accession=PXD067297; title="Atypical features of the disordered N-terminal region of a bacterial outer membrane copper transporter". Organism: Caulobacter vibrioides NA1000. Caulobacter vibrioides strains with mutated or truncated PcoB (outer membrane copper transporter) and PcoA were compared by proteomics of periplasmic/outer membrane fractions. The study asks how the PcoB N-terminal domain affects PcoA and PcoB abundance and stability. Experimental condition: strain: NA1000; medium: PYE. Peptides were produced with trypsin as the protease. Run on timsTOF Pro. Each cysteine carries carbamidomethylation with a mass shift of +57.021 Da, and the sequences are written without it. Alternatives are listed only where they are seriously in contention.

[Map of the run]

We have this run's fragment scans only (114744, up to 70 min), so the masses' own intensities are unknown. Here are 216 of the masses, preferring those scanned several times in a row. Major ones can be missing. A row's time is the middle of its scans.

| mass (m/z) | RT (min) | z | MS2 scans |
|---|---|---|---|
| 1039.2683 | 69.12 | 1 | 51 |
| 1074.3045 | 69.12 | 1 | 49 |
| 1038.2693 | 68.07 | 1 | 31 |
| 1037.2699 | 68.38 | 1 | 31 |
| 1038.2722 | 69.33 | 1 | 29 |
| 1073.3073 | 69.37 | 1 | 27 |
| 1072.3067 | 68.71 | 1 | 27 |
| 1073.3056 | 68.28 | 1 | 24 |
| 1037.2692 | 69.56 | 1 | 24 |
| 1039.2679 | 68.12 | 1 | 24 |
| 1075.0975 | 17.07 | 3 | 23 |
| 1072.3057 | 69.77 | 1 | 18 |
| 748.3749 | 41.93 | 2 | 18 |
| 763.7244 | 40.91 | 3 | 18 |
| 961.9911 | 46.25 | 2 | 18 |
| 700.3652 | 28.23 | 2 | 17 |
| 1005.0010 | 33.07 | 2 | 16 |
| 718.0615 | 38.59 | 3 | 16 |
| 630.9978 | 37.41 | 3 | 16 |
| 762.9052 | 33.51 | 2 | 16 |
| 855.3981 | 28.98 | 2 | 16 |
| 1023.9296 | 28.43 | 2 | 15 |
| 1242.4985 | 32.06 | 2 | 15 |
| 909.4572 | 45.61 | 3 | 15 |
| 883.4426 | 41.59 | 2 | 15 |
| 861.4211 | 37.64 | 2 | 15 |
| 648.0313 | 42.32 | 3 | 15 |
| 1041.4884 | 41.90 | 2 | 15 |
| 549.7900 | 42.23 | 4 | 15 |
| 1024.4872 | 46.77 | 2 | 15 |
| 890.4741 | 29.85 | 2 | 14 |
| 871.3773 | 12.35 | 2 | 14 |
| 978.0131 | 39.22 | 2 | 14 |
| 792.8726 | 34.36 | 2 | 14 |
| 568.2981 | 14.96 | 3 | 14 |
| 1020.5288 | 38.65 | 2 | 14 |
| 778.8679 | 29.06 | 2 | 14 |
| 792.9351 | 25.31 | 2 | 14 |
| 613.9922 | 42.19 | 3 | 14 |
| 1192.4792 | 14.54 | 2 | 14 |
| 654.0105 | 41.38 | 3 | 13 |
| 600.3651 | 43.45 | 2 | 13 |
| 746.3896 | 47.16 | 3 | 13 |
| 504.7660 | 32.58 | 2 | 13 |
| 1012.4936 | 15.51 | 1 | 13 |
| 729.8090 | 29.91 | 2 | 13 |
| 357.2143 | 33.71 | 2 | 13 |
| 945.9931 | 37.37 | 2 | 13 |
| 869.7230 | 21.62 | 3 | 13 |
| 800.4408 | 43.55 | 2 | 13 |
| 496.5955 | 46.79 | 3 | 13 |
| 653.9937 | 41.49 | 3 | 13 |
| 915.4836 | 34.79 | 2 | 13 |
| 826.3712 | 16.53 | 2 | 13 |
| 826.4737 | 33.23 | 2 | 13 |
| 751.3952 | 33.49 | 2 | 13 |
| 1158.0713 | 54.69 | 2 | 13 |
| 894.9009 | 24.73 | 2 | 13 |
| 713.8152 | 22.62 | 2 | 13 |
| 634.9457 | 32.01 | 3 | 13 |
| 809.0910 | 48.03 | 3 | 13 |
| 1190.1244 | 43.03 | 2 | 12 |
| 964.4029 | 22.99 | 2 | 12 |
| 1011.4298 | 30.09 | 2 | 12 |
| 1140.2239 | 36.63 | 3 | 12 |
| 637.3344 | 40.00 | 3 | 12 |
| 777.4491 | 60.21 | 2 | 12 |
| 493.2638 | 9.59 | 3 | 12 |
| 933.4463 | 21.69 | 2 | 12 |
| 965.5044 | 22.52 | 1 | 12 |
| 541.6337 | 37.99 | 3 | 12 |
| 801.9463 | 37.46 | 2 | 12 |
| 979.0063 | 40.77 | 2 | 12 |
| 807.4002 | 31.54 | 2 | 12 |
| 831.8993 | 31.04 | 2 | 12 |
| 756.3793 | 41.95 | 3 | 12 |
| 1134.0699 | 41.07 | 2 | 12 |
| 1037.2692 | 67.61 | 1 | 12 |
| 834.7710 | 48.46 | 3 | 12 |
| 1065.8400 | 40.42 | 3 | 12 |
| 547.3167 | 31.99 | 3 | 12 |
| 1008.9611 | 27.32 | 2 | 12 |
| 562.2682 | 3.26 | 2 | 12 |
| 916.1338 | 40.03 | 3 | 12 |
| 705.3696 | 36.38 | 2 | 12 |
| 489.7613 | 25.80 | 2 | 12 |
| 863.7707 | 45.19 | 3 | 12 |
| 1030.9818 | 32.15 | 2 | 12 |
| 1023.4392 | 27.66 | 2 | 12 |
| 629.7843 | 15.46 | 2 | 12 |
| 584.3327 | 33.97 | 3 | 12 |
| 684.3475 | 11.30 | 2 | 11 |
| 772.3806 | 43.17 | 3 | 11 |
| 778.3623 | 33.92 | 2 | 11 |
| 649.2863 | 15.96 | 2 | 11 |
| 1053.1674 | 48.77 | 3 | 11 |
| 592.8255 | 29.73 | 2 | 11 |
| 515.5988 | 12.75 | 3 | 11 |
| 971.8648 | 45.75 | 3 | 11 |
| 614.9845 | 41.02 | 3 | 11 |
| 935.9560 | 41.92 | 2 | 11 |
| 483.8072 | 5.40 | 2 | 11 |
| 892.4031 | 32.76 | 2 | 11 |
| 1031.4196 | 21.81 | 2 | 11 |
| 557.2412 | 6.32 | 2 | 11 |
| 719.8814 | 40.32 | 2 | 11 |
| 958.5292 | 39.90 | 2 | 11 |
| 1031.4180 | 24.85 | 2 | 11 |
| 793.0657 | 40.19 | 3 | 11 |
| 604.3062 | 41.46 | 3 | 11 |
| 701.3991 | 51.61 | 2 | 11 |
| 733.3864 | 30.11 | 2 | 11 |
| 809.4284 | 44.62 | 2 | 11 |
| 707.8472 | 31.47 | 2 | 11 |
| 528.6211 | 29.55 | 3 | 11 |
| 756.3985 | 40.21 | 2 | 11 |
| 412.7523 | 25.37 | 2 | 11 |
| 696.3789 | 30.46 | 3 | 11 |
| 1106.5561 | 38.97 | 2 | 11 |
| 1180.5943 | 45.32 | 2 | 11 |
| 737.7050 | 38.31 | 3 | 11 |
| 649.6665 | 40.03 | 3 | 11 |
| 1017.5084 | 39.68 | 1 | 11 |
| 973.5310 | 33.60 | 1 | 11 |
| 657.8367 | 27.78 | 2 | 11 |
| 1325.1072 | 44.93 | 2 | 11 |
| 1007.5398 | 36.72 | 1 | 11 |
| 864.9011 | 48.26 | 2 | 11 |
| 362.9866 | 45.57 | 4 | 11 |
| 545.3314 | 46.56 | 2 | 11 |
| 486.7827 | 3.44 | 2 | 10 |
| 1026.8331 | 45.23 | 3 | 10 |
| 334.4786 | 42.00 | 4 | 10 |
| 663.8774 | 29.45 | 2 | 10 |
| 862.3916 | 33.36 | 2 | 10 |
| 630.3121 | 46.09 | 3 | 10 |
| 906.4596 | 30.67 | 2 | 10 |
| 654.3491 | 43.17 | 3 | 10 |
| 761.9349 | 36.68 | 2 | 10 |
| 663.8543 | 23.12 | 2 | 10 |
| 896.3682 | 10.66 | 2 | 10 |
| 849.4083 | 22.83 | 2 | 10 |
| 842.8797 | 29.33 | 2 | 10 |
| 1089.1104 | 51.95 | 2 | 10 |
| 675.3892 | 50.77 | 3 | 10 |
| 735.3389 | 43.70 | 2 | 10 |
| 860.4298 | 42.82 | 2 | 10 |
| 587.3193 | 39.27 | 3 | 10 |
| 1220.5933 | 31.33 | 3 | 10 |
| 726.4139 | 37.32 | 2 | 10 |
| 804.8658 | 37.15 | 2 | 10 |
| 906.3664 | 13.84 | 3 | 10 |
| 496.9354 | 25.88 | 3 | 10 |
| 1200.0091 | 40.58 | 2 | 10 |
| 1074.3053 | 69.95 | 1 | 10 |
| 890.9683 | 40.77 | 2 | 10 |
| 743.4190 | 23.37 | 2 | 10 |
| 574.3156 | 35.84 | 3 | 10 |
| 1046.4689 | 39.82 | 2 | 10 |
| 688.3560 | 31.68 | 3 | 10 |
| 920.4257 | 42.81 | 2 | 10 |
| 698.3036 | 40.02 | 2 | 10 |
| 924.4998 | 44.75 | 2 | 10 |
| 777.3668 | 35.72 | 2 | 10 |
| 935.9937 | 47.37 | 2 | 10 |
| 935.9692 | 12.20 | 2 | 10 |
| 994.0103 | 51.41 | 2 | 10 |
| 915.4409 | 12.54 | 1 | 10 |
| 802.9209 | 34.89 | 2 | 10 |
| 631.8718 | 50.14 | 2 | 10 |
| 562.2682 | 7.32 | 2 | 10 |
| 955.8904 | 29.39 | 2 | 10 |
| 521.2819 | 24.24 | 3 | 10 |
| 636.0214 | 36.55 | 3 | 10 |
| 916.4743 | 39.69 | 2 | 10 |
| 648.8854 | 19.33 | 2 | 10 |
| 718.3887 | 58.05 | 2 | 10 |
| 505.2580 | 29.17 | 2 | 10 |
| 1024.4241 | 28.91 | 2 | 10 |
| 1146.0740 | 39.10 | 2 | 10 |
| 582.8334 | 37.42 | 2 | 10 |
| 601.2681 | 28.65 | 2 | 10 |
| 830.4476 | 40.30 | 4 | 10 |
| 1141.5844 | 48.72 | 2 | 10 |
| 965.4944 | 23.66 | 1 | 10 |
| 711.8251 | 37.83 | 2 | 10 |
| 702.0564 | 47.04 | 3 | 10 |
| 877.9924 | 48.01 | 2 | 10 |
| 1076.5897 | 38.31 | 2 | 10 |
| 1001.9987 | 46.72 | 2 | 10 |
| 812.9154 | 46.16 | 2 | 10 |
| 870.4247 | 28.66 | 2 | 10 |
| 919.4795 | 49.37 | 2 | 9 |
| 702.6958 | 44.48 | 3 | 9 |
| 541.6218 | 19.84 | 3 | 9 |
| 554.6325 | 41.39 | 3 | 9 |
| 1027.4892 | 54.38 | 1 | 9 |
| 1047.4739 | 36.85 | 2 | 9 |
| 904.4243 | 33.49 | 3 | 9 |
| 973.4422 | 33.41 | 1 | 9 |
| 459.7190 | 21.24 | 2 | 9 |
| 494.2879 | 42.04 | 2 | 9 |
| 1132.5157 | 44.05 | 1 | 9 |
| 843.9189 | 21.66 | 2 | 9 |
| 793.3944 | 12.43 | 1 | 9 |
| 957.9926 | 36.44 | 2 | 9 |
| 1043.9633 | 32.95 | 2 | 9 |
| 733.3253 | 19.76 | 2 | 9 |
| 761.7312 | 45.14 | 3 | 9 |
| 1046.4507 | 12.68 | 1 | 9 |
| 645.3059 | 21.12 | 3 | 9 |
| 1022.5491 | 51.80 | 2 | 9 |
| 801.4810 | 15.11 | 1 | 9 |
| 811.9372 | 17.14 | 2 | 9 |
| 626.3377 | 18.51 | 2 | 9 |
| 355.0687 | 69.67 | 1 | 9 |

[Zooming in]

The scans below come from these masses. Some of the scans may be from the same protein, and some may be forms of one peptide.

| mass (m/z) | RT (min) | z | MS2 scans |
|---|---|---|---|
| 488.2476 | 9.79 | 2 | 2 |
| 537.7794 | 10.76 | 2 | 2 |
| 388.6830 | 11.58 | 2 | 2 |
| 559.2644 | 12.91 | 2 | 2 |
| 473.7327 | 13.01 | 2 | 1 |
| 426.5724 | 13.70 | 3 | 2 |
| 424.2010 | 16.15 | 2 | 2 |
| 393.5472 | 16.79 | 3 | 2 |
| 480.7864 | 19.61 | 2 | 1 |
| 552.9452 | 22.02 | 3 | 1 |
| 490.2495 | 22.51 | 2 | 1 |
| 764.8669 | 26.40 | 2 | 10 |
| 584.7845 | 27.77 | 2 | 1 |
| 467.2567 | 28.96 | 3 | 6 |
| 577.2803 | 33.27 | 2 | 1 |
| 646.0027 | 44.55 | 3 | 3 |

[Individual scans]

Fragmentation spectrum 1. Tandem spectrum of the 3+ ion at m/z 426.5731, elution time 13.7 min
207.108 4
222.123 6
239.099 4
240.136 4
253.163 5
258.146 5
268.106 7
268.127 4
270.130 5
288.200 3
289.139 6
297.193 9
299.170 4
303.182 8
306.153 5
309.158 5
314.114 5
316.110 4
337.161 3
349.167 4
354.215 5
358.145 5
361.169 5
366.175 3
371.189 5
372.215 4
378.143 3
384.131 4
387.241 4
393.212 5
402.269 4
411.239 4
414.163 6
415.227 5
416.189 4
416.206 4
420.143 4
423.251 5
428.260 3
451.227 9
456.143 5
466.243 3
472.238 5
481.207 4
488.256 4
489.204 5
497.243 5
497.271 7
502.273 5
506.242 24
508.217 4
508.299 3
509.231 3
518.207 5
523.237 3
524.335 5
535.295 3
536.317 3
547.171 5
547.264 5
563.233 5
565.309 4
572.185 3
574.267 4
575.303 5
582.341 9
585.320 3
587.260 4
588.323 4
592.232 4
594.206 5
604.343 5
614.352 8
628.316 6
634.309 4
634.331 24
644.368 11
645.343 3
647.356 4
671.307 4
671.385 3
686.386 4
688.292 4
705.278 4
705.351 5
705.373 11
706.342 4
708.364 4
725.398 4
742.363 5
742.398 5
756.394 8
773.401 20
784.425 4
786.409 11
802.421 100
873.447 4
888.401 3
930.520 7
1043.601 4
Fragment ions: 289.14 is y2-17 | 297.19 is int KPA | 306.15 is y2 | 309.16 is y5-17(2+) | 489.20 is y4-17 | 497.27 is int PAKEA | 506.24 is y4 | 634.33 is y5 | 644.37 is b6 | 705.37 is y6 | 784.43 is y7-18 | 802.42 is y7 | 930.52 is y8 | 1043.60 is y9
Ranked matches:
1. AYLKPAKEAMR (0.99)

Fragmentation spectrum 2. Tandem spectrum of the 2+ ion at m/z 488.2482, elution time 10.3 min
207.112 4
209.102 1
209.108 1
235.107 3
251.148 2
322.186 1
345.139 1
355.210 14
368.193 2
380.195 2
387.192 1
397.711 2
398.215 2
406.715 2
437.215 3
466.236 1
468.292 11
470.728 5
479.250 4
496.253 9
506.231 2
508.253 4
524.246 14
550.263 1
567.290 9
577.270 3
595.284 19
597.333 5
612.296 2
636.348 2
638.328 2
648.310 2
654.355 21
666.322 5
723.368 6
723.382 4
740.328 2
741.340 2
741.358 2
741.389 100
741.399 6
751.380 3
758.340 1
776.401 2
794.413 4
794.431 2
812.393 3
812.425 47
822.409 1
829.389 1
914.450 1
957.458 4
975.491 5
Fragment ions: 207.11 is a2 | 209.10 is int HA | 235.11 is b2 | 251.15 is int LH | 322.19 is int LHA | 345.14 is int ASGE | 355.21 is y3 | 380.20 is int ELH | 397.71 is y8-18(2+) | 398.22 is y8-18(2+) isotope | 406.72 is y8(2+) | 437.22 is int GELH | 468.29 is y4 | 597.33 is y5 | 636.35 is y6-18 | 654.36 is y6 | 723.38 is y7-18 | 740.33 is b7-18 | 741.39 is y7 | 758.34 is b7 | 794.41 is y8-18 | 812.43 is y8 | 829.39 is b8 | 975.49 is precursor
Ranked matches:
1. YASGELHAK (0.99)

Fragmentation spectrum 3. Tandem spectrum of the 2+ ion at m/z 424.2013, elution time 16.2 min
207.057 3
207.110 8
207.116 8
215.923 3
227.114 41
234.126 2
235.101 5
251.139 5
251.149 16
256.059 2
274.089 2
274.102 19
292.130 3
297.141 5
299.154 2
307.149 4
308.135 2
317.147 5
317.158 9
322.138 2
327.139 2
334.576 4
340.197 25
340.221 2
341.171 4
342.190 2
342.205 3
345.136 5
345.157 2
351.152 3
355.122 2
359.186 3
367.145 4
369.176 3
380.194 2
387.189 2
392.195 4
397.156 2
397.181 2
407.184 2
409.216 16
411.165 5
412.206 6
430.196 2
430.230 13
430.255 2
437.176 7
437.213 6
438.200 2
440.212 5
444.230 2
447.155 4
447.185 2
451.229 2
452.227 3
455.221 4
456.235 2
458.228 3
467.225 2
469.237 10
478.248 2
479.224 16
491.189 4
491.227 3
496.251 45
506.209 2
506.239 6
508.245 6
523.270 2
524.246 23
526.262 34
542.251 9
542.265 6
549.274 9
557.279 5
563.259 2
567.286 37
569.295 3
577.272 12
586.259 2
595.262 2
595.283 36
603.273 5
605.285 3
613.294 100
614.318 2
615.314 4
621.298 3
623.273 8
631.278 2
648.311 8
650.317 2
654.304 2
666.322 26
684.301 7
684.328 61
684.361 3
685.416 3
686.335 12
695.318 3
Compared with scan 2, the neutral mass is about 128.09 Da lighter. Shifted by that mass: that scan's y3 to 227.11 (y2 here), y4 to 340.20 (y3 here), y5 to 469.24 (y4 here), y6 to 526.26 (y5 here), y7 to 613.29 (y6 here).
Fragment ions: 207.11 is a2 | 227.11 is y2 | 251.15 is int LH | 274.10 is int SGE | 307.15 is y6(2+) | 322.14 is b3 | 340.20 is y3 | 380.19 is int ELH | 387.19 is int SGEL | 437.21 is int GELH | 451.23 is y4-18 | 469.24 is y4 | 508.25 is y5-18 | 526.26 is y5 | 595.28 is y6-18 | 603.27 is b6-18 | 613.29 is y6 | 621.30 is b6 | 666.32 is y7-18 | 684.33 is y7
Ranked matches:
1. YASGELHA (0.99)

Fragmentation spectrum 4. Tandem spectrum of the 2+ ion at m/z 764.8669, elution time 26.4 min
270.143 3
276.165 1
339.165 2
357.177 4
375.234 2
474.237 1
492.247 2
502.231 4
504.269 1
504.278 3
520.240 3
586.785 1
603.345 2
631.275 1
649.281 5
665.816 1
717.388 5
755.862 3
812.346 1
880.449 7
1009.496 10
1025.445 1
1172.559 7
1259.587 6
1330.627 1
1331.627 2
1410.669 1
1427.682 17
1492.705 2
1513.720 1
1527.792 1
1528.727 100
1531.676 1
Fragment ions: 270.14 is b3 | 276.17 is y2 | 339.17 is b4-18 | 357.18 is b4 | 375.23 is y3 | 492.25 is a5 | 502.23 is b5-18 | 504.28 is y4 | 520.24 is b5 | 586.79 is y9(2+) | 603.35 is y5 | 631.28 is b6-18 | 649.28 is b6 | 665.82 is y11(2+) | 717.39 is y6 | 755.86 is precursor-18(2+) | 812.35 is b7 | 880.45 is y7 | 1009.50 is y8 | 1025.45 is b9 | 1172.56 is y9 | 1259.59 is y10 | 1330.63 is y11 | 1427.68 is y12 | 1528.73 is precursor
Ranked matches:
1. TPASYEYNVEVTR (0.99)

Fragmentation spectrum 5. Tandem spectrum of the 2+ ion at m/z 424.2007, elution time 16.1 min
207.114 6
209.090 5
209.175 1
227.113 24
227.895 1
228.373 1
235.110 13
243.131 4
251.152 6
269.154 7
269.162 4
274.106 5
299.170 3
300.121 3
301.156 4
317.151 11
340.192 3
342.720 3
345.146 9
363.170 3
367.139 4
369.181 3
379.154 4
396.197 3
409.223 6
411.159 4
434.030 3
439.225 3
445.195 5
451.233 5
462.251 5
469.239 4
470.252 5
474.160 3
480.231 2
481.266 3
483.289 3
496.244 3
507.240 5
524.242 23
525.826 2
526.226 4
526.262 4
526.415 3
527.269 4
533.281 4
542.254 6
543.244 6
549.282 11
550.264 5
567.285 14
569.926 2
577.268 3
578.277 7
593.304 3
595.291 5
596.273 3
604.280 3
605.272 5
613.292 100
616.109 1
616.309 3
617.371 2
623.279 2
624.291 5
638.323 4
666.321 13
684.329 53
The same precursor as scan 3 and at about the same time. Shared peaks include scan 3's y2, y3, y4, y5, y6 and y7.
Fragment ions: 207.11 is a2 | 227.11 is y2 | 235.11 is b2 | 243.13 is int EL | 251.15 is int LH | 340.19 is y3 | 451.23 is y4-18 | 469.24 is y4 | 526.26 is y5 | 613.29 is y6 | 666.32 is y7-18 | 684.33 is y7
Ranked matches:
1. YASGELHA (0.99)

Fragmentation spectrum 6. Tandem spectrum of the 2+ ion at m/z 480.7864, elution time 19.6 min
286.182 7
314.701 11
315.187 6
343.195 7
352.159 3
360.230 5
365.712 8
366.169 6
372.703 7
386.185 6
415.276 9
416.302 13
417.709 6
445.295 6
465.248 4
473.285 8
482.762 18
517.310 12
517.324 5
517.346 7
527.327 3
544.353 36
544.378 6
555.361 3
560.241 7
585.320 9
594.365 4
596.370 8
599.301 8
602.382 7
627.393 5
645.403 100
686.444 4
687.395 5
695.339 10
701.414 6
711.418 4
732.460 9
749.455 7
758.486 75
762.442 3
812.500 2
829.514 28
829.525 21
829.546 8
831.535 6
Fragment ions: 343.20 is int AITG | 416.30 is y3 | 527.33 is y5-17 | 544.35 is y5 | 627.39 is y6-18 | 645.40 is y6 | 758.49 is y7 | 812.50 is y8-17 | 829.53 is y8
Ranked matches:
1. MAITGAIRK (0.99)

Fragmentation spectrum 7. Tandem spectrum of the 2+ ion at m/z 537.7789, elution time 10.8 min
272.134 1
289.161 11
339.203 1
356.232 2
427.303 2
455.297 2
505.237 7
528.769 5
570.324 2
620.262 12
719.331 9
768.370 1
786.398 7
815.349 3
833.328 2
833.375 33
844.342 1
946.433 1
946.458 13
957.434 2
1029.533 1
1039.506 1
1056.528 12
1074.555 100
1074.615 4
Fragment ions: 272.13 is y2-17 | 289.16 is y2 | 339.20 is b3-17 | 356.23 is b3 | 427.30 is a4 | 455.30 is b4 | 505.24 is y4 | 570.32 is b5 | 620.26 is y5 | 719.33 is y6 | 786.40 is b7 | 833.38 is y7 | 946.46 is y8 | 1074.56 is precursor
Ranked matches:
1. KINVDTDNR (0.99)

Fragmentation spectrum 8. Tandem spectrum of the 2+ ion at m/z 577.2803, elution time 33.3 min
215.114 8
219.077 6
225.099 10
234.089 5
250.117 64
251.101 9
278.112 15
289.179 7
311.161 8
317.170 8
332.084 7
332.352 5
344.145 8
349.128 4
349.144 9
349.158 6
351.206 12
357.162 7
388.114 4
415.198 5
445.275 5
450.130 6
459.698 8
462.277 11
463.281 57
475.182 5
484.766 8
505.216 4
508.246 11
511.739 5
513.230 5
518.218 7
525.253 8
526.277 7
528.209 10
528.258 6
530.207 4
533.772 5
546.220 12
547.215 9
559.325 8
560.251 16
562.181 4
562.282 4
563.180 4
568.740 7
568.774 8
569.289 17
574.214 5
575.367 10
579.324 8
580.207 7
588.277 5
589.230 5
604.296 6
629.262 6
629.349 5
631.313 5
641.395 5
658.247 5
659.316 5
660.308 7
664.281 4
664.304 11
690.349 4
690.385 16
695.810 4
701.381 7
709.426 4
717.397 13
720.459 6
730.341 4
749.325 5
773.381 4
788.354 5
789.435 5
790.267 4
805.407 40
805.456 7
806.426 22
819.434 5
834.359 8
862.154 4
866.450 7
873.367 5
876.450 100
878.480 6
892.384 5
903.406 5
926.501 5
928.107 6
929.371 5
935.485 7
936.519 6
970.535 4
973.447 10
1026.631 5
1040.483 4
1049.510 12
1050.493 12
Fragment ions: 250.12 is a2 | 278.11 is b2 | 344.15 is int N[Deamidated]DI | 349.14 is b3 | 462.28 is y4 | 511.74 is y9-17(2+) | 562.18 is b5-17 | 568.77 is precursor-17(2+) | 575.37 is y5 | 690.39 is y6 | 805.41 is y7 | 876.45 is y8
Ranked matches:
1. NYAN[Deamidated]DIMLAK (0.99)

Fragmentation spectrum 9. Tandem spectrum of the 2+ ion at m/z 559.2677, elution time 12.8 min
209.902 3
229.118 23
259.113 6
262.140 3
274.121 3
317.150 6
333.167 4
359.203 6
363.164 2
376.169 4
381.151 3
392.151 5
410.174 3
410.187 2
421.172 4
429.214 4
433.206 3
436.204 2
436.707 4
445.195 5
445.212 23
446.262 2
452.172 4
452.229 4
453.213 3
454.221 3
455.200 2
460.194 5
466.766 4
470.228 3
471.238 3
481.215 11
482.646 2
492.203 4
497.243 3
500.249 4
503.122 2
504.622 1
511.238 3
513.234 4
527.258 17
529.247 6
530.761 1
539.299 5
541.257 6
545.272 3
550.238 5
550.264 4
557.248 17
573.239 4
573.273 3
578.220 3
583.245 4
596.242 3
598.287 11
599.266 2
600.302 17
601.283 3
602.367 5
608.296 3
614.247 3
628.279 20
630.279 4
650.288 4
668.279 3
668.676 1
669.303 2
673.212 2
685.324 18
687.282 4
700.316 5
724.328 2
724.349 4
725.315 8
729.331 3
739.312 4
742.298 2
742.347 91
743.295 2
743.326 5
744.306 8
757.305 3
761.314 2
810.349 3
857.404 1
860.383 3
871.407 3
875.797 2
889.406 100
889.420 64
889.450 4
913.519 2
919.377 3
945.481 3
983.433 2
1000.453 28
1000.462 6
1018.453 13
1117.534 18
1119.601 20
Fragment ions: 229.12 is b2 | 262.14 is y2 | 363.16 is y8-17(2+) | 381.15 is int GHAD | 421.17 is int EFGS | 433.21 is b4 | 436.20 is y9-18(2+) | 436.71 is y9-17(2+) | 445.21 is y9(2+) | 452.23 is y4-18 | 453.21 is y4-17 | 470.23 is y4 | 527.26 is y5 | 550.26 is precursor-18(2+) | 573.27 is b6-18 | 598.29 is y6 | 630.28 is b7-18 | 685.32 is y7 | 724.33 is y8-18 | 725.32 is y8-17 | 742.35 is y8 | 871.41 is y9-18 | 889.42 is y9 | 1000.45 is y10-18 | 1018.45 is y10
Ranked matches:
1. VEFGSAGHADK (0.99)

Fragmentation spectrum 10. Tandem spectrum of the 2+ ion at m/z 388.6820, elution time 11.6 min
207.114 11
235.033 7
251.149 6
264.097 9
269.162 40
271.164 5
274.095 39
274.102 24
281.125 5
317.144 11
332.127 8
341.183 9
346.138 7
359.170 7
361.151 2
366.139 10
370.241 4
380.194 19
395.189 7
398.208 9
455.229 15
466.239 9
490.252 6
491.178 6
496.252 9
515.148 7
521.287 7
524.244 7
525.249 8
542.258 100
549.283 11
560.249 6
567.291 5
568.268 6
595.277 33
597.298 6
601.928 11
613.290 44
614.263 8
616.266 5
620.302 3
Compared with scan 5, the neutral mass is about 71.04 Da lighter. Moved by the same mass: that scan's y3 to 269.16 (y2 here), y4 to 398.21 (y3 here), y5 to 455.23 (y4 here), y6 to 542.26 (y5 here), y7 to 613.29 (y6 here).
Fragment ions: 207.11 is a2 | 251.15 is y2-18 | 269.16 is y2 | 274.10 is int SGE | 361.15 is b4-18 | 380.19 is y3-18 | 398.21 is y3 | 455.23 is y4 | 524.24 is y5-18 | 542.26 is y5 | 595.28 is y6-18 | 613.29 is y6
Ranked matches:
1. YASGELH (0.99)

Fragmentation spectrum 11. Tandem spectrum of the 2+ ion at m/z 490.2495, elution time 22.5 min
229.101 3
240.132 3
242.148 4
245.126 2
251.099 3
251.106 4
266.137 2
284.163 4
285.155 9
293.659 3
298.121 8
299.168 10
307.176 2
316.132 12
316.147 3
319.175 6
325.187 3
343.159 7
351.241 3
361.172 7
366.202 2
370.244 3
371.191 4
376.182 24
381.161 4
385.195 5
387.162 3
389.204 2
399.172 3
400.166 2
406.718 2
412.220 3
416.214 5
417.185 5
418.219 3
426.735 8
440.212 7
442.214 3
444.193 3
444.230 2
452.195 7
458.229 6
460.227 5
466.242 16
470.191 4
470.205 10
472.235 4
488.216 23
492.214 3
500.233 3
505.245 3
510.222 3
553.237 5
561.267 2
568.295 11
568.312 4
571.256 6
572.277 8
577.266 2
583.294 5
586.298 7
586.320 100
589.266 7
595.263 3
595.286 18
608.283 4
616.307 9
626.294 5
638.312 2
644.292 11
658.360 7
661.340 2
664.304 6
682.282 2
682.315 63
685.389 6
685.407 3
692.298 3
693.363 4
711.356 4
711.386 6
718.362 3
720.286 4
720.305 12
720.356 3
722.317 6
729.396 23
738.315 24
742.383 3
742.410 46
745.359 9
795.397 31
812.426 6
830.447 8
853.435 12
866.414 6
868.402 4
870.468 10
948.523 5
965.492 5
Fragment ions: 251.11 is y2 | 406.72 is b8-18(2+) | 492.21 is y5-18 | 510.22 is y5 | 658.36 is b6 | 711.39 is b7-18 | 720.31 is y7-18 | 729.40 is b7 | 738.32 is y7 | 812.43 is b8-18 | 830.45 is b8 | 866.41 is y8
Ranked matches:
1. IKPMSTATM (0.90)

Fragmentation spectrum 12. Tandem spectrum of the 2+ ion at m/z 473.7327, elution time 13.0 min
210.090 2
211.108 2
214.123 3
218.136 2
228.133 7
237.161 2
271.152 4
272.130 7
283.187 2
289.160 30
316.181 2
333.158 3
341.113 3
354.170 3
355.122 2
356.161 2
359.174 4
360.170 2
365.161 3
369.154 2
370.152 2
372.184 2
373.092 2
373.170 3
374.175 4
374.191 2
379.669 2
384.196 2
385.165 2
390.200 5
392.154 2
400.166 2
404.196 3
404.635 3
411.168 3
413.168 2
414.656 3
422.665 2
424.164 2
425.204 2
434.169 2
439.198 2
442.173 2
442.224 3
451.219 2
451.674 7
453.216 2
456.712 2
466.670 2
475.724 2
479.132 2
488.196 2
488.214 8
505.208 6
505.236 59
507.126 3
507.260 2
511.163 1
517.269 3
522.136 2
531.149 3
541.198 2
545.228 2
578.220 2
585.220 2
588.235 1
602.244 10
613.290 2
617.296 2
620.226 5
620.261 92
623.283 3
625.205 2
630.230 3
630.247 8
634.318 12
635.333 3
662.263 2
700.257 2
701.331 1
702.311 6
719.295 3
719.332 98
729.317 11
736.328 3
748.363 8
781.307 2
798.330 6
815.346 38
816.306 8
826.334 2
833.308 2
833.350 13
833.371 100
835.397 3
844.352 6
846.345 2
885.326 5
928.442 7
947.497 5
Compared with scan 7, the neutral mass is about 128.09 Da lighter. Shared peaks include that scan's y2, y4, y5, y6 and y7. Shifted by that mass: that scan's b3 to 228.13 (b2 here), b5 to 442.22 (b4 here).
Fragment ions: 211.11 is b2-17 | 228.13 is b2 | 271.15 is y2-18 | 272.13 is y2-17 | 289.16 is y2 | 360.17 is y6(2+) | 404.20 is y3 | 425.20 is b4-17 | 442.22 is b4 | 488.21 is y4-17 | 505.24 is y4 | 602.24 is y5-18 | 620.26 is y5 | 701.33 is y6-18 | 702.31 is y6-17 | 719.33 is y6 | 833.37 is y7
Ranked matches:
1. INVDTDNR (0.99)

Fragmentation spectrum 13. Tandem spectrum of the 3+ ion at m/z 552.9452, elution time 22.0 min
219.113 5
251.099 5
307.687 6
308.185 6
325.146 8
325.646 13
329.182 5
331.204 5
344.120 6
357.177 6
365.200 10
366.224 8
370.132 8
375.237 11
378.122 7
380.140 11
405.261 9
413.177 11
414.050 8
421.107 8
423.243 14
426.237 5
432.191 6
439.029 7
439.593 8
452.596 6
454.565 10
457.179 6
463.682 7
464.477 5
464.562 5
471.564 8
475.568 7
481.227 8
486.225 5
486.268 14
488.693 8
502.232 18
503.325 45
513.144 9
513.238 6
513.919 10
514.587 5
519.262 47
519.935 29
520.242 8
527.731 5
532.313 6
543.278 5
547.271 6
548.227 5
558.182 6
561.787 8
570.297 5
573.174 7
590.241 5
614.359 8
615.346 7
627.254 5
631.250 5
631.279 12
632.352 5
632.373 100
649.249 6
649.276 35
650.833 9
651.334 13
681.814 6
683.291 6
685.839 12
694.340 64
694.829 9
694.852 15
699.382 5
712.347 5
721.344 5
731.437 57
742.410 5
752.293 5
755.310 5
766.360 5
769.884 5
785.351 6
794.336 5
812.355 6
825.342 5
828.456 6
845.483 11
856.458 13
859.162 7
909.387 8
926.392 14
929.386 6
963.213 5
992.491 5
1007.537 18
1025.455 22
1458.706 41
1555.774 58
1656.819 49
Relative to scan 4, the neutral mass is about 128.09 Da heavier. Shared peaks include that scan's b4, b5, b6, b7 and b9. Shifted by that mass, divided by the ion's charge: scan 4's y3 to 503.33 (y4 here), y4 to 632.37 (y5 here), y5 to 731.44 (y6 here), y6 to 845.48 (y7 here), y9(2+) to 650.83 (y10(2+) here).
Fragment ions: 307.69 is y5-18(2+) | 329.18 is a4 | 357.18 is b4 | 366.22 is y6(2+) | 423.24 is y7(2+) | 486.27 is int EVTR | 502.23 is b5-18 | 503.33 is y4 | 519.26 is y13(3+) | 520.24 is b5 | 547.27 is precursor-17(3+) | 614.36 is y5-18 | 615.35 is y5-17 | 631.28 is b6-18 | 632.37 is y5 | 649.28 is b6 | 650.83 is y10(2+) | 651.33 is y10(2+) isotope | 685.84 is y11-17(2+) | 694.34 is y11(2+) | 721.34 is y12-17(2+) | 731.44 is y6 | 769.88 is y13-17(2+) | 794.34 is b7-18 | 812.36 is b7 | 828.46 is y7-17 | 845.48 is y7 | 926.39 is b8 | 1025.46 is b9 | 1458.71 is y12 | 1555.77 is y13 | 1656.82 is precursor
Ranked matches:
1. TPASYEYNVEVTRK (0.99)

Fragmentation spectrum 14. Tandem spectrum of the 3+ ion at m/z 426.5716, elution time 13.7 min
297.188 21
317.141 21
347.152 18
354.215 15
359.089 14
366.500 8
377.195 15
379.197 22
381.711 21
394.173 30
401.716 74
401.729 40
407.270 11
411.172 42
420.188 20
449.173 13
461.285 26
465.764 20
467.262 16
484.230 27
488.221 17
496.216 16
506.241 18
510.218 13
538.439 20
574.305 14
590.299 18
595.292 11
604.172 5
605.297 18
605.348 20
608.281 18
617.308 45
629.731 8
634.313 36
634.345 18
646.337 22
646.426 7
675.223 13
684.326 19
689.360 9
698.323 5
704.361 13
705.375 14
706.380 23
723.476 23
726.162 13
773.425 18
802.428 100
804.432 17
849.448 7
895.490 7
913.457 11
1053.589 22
The same precursor as scan 1 and at about the same time. Recurring here: that scan's y4, y5, y6 and y7.
Fragment ions: 377.20 is y3 | 401.72 is y7(2+) | 465.76 is y8(2+) | 506.24 is y4 | 617.31 is y5-17 | 634.35 is y5 | 705.38 is y6 | 802.43 is y7
Ranked matches:
1. AYLKPAKEAMR (0.99)

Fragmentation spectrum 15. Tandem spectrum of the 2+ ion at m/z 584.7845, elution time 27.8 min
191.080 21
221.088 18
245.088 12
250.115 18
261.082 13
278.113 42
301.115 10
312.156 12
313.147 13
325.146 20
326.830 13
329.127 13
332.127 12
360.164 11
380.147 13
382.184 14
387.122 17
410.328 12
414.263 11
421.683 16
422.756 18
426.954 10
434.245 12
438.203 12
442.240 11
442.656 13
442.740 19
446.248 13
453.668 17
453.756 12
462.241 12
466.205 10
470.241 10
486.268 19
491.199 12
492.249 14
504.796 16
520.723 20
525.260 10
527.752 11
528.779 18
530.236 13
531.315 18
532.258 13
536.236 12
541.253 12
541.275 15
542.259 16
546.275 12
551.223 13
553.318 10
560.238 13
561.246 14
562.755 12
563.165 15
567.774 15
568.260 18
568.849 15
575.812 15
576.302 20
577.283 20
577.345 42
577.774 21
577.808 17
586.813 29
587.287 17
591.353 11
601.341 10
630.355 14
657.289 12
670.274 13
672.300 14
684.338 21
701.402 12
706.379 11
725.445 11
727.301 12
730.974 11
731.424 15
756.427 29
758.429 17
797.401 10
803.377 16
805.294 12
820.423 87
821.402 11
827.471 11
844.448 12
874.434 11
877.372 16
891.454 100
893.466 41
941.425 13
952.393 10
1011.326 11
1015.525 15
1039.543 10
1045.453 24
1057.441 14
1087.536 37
Relative to scan 8, this peptide measures about 15.01 Da heavier. Shared peaks include scan 8's b2. Moved by the same mass: that scan's y7 to 820.42, y8 to 891.45.
Fragment ions: 250.12 is a2 | 278.11 is b2 | 332.13 is b3-17 | 591.35 is y5 | 706.38 is y6 | 756.43 is y7-64 | 820.42 is y7 | 874.43 is y8-17 | 891.45 is y8
Ranked matches:
1. NYANDIM[Oxidation]LAK (0.90)

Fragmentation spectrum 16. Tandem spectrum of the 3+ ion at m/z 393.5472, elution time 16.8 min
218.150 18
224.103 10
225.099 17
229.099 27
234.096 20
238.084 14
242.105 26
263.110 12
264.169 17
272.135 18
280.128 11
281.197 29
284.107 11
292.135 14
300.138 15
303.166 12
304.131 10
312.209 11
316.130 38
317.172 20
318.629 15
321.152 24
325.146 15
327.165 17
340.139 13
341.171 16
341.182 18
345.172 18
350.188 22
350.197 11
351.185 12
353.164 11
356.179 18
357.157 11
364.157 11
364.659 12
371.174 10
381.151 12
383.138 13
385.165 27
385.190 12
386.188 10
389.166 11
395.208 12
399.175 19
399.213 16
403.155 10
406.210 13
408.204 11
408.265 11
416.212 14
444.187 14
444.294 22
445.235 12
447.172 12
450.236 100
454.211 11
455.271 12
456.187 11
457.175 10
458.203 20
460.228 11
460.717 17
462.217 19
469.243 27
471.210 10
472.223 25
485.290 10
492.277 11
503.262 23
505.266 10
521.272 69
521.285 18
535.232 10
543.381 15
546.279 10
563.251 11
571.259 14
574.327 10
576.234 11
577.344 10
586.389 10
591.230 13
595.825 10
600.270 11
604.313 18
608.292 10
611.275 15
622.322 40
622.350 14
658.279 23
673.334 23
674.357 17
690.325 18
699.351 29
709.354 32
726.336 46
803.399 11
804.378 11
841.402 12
Fragment ions: 218.15 is y2 | 450.24 is y4 | 460.23 is y9-18(2+) | 460.72 is y9-17(2+) | 503.26 is y5-18 | 521.27 is y5 | 604.31 is y6-18 | 622.32 is y6 | 709.35 is y7
Ranked matches:
1. IKPMSTATMAK (0.99)

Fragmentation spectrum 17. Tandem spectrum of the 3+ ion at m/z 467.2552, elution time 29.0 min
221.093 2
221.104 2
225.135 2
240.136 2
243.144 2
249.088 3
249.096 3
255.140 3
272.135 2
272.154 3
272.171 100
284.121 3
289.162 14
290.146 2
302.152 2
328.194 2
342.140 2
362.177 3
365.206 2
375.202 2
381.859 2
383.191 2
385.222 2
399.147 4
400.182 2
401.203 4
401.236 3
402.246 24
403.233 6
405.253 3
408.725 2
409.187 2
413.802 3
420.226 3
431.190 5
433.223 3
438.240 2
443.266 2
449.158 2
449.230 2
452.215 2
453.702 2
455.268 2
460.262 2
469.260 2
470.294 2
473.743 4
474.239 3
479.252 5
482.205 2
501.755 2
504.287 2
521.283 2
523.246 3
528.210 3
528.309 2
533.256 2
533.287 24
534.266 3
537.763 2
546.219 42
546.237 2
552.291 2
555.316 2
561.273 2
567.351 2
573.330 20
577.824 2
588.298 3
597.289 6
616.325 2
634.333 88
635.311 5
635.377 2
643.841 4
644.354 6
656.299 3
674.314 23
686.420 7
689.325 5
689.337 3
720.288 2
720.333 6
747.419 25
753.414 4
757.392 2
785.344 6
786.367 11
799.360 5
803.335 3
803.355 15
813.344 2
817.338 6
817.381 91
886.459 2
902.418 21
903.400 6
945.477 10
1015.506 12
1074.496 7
Fragment ions: 272.17 is y2 | 284.12 is int PGE | 431.19 is int PGEF | 470.29 is int LVEK | 534.27 is y4 | 537.76 is y9(2+) | 546.22 is int PGEFD | 643.84 is y11(2+) | 720.33 is y6 | 817.38 is y7 | 945.48 is y8
Ranked matches:
1. LLVEKPGEFDPR (0.99)

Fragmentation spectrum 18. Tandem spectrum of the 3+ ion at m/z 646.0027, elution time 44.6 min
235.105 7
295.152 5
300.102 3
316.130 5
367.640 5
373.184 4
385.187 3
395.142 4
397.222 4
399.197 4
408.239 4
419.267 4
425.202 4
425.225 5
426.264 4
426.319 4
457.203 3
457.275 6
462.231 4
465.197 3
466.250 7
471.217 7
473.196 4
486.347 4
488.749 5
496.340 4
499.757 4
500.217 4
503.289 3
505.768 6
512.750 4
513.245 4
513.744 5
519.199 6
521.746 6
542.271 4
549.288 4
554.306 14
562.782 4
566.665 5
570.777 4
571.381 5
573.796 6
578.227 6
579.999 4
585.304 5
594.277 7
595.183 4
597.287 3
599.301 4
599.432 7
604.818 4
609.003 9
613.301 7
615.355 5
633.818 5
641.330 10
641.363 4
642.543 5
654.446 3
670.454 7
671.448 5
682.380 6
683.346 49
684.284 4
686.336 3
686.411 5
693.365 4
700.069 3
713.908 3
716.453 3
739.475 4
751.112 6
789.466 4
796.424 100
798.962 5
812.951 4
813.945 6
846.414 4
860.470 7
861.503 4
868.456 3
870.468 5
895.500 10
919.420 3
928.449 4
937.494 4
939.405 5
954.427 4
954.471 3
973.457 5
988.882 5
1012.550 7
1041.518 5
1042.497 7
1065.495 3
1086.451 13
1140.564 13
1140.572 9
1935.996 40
Fragment ions: 295.15 is y2-17 | 408.24 is y3-17 | 512.75 is b10-17(2+) | 554.31 is y4 | 597.29 is int PDGDVL | 683.35 is y5 | 796.42 is b8 | 895.50 is y7 | 1041.52 is b10 | 1140.57 is b11 | 1936.00 is precursor
Ranked matches:
1. KPDGDVLAMNVIEEIHR (0.90)

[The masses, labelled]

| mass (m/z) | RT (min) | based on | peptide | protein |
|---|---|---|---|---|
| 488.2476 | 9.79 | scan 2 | YASGELHAK | Fructose-1,6-bisphosphate aldolase (A0A0H3CBD8) |
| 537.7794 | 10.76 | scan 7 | KINVDTDNR | Fructose-1,6-bisphosphate aldolase (A0A0H3CBD8) |
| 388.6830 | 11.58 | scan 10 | YASGELH | Fructose-1,6-bisphosphate aldolase (A0A0H3CBD8) |
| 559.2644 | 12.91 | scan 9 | VEFGSAGHADK | Fructose-1,6-bisphosphate aldolase (A0A0H3CBD8) |
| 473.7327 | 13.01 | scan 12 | INVDTDNR | Fructose-1,6-bisphosphate aldolase (A0A0H3CBD8) |
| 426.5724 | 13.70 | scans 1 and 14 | AYLKPAKEAMR | Fructose-1,6-bisphosphate aldolase (A0A0H3CBD8) |
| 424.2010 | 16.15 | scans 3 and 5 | YASGELHA | Fructose-1,6-bisphosphate aldolase (A0A0H3CBD8) |
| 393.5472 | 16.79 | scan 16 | IKPMSTATMAK | Fructose-1,6-bisphosphate aldolase (A0A0H3CBD8) |
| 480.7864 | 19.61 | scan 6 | MAITGAIRK | Fructose-1,6-bisphosphate aldolase (A0A0H3CBD8) |
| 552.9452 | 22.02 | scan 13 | TPASYEYNVEVTRK | Fructose-1,6-bisphosphate aldolase (A0A0H3CBD8) |
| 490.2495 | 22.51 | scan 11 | IKPMSTATM | Fructose-1,6-bisphosphate aldolase (A0A0H3CBD8) |
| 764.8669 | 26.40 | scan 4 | TPASYEYNVEVTR | Fructose-1,6-bisphosphate aldolase (A0A0H3CBD8) |
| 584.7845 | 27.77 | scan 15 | NYANDIM[Oxidation]LAK | Fructose-1,6-bisphosphate aldolase (A0A0H3CBD8) |
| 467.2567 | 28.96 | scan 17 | LLVEKPGEFDPR | Fructose-1,6-bisphosphate aldolase (A0A0H3CBD8) |
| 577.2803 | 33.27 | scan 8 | NYAN[Deamidated]DIMLAK | Fructose-1,6-bisphosphate aldolase (A0A0H3CBD8) |
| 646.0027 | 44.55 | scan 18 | KPDGDVLAMNVIEEIHR | Fructose-1,6-bisphosphate aldolase (A0A0H3CBD8) |

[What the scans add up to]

- Scans 1, 2, 3, 4, 5, 6, 7, 8, 9, 10, 11, 12, 13, 14, 15, 16, 17 and 18: 15 peptides of Fructose-1,6-bisphosphate aldolase (CCNA_03360, A0A0H3CBD8). These scans cover residues 55-64, 114-127, 206-222, 273-313, 321-342 and 344-352 of its 363 residues.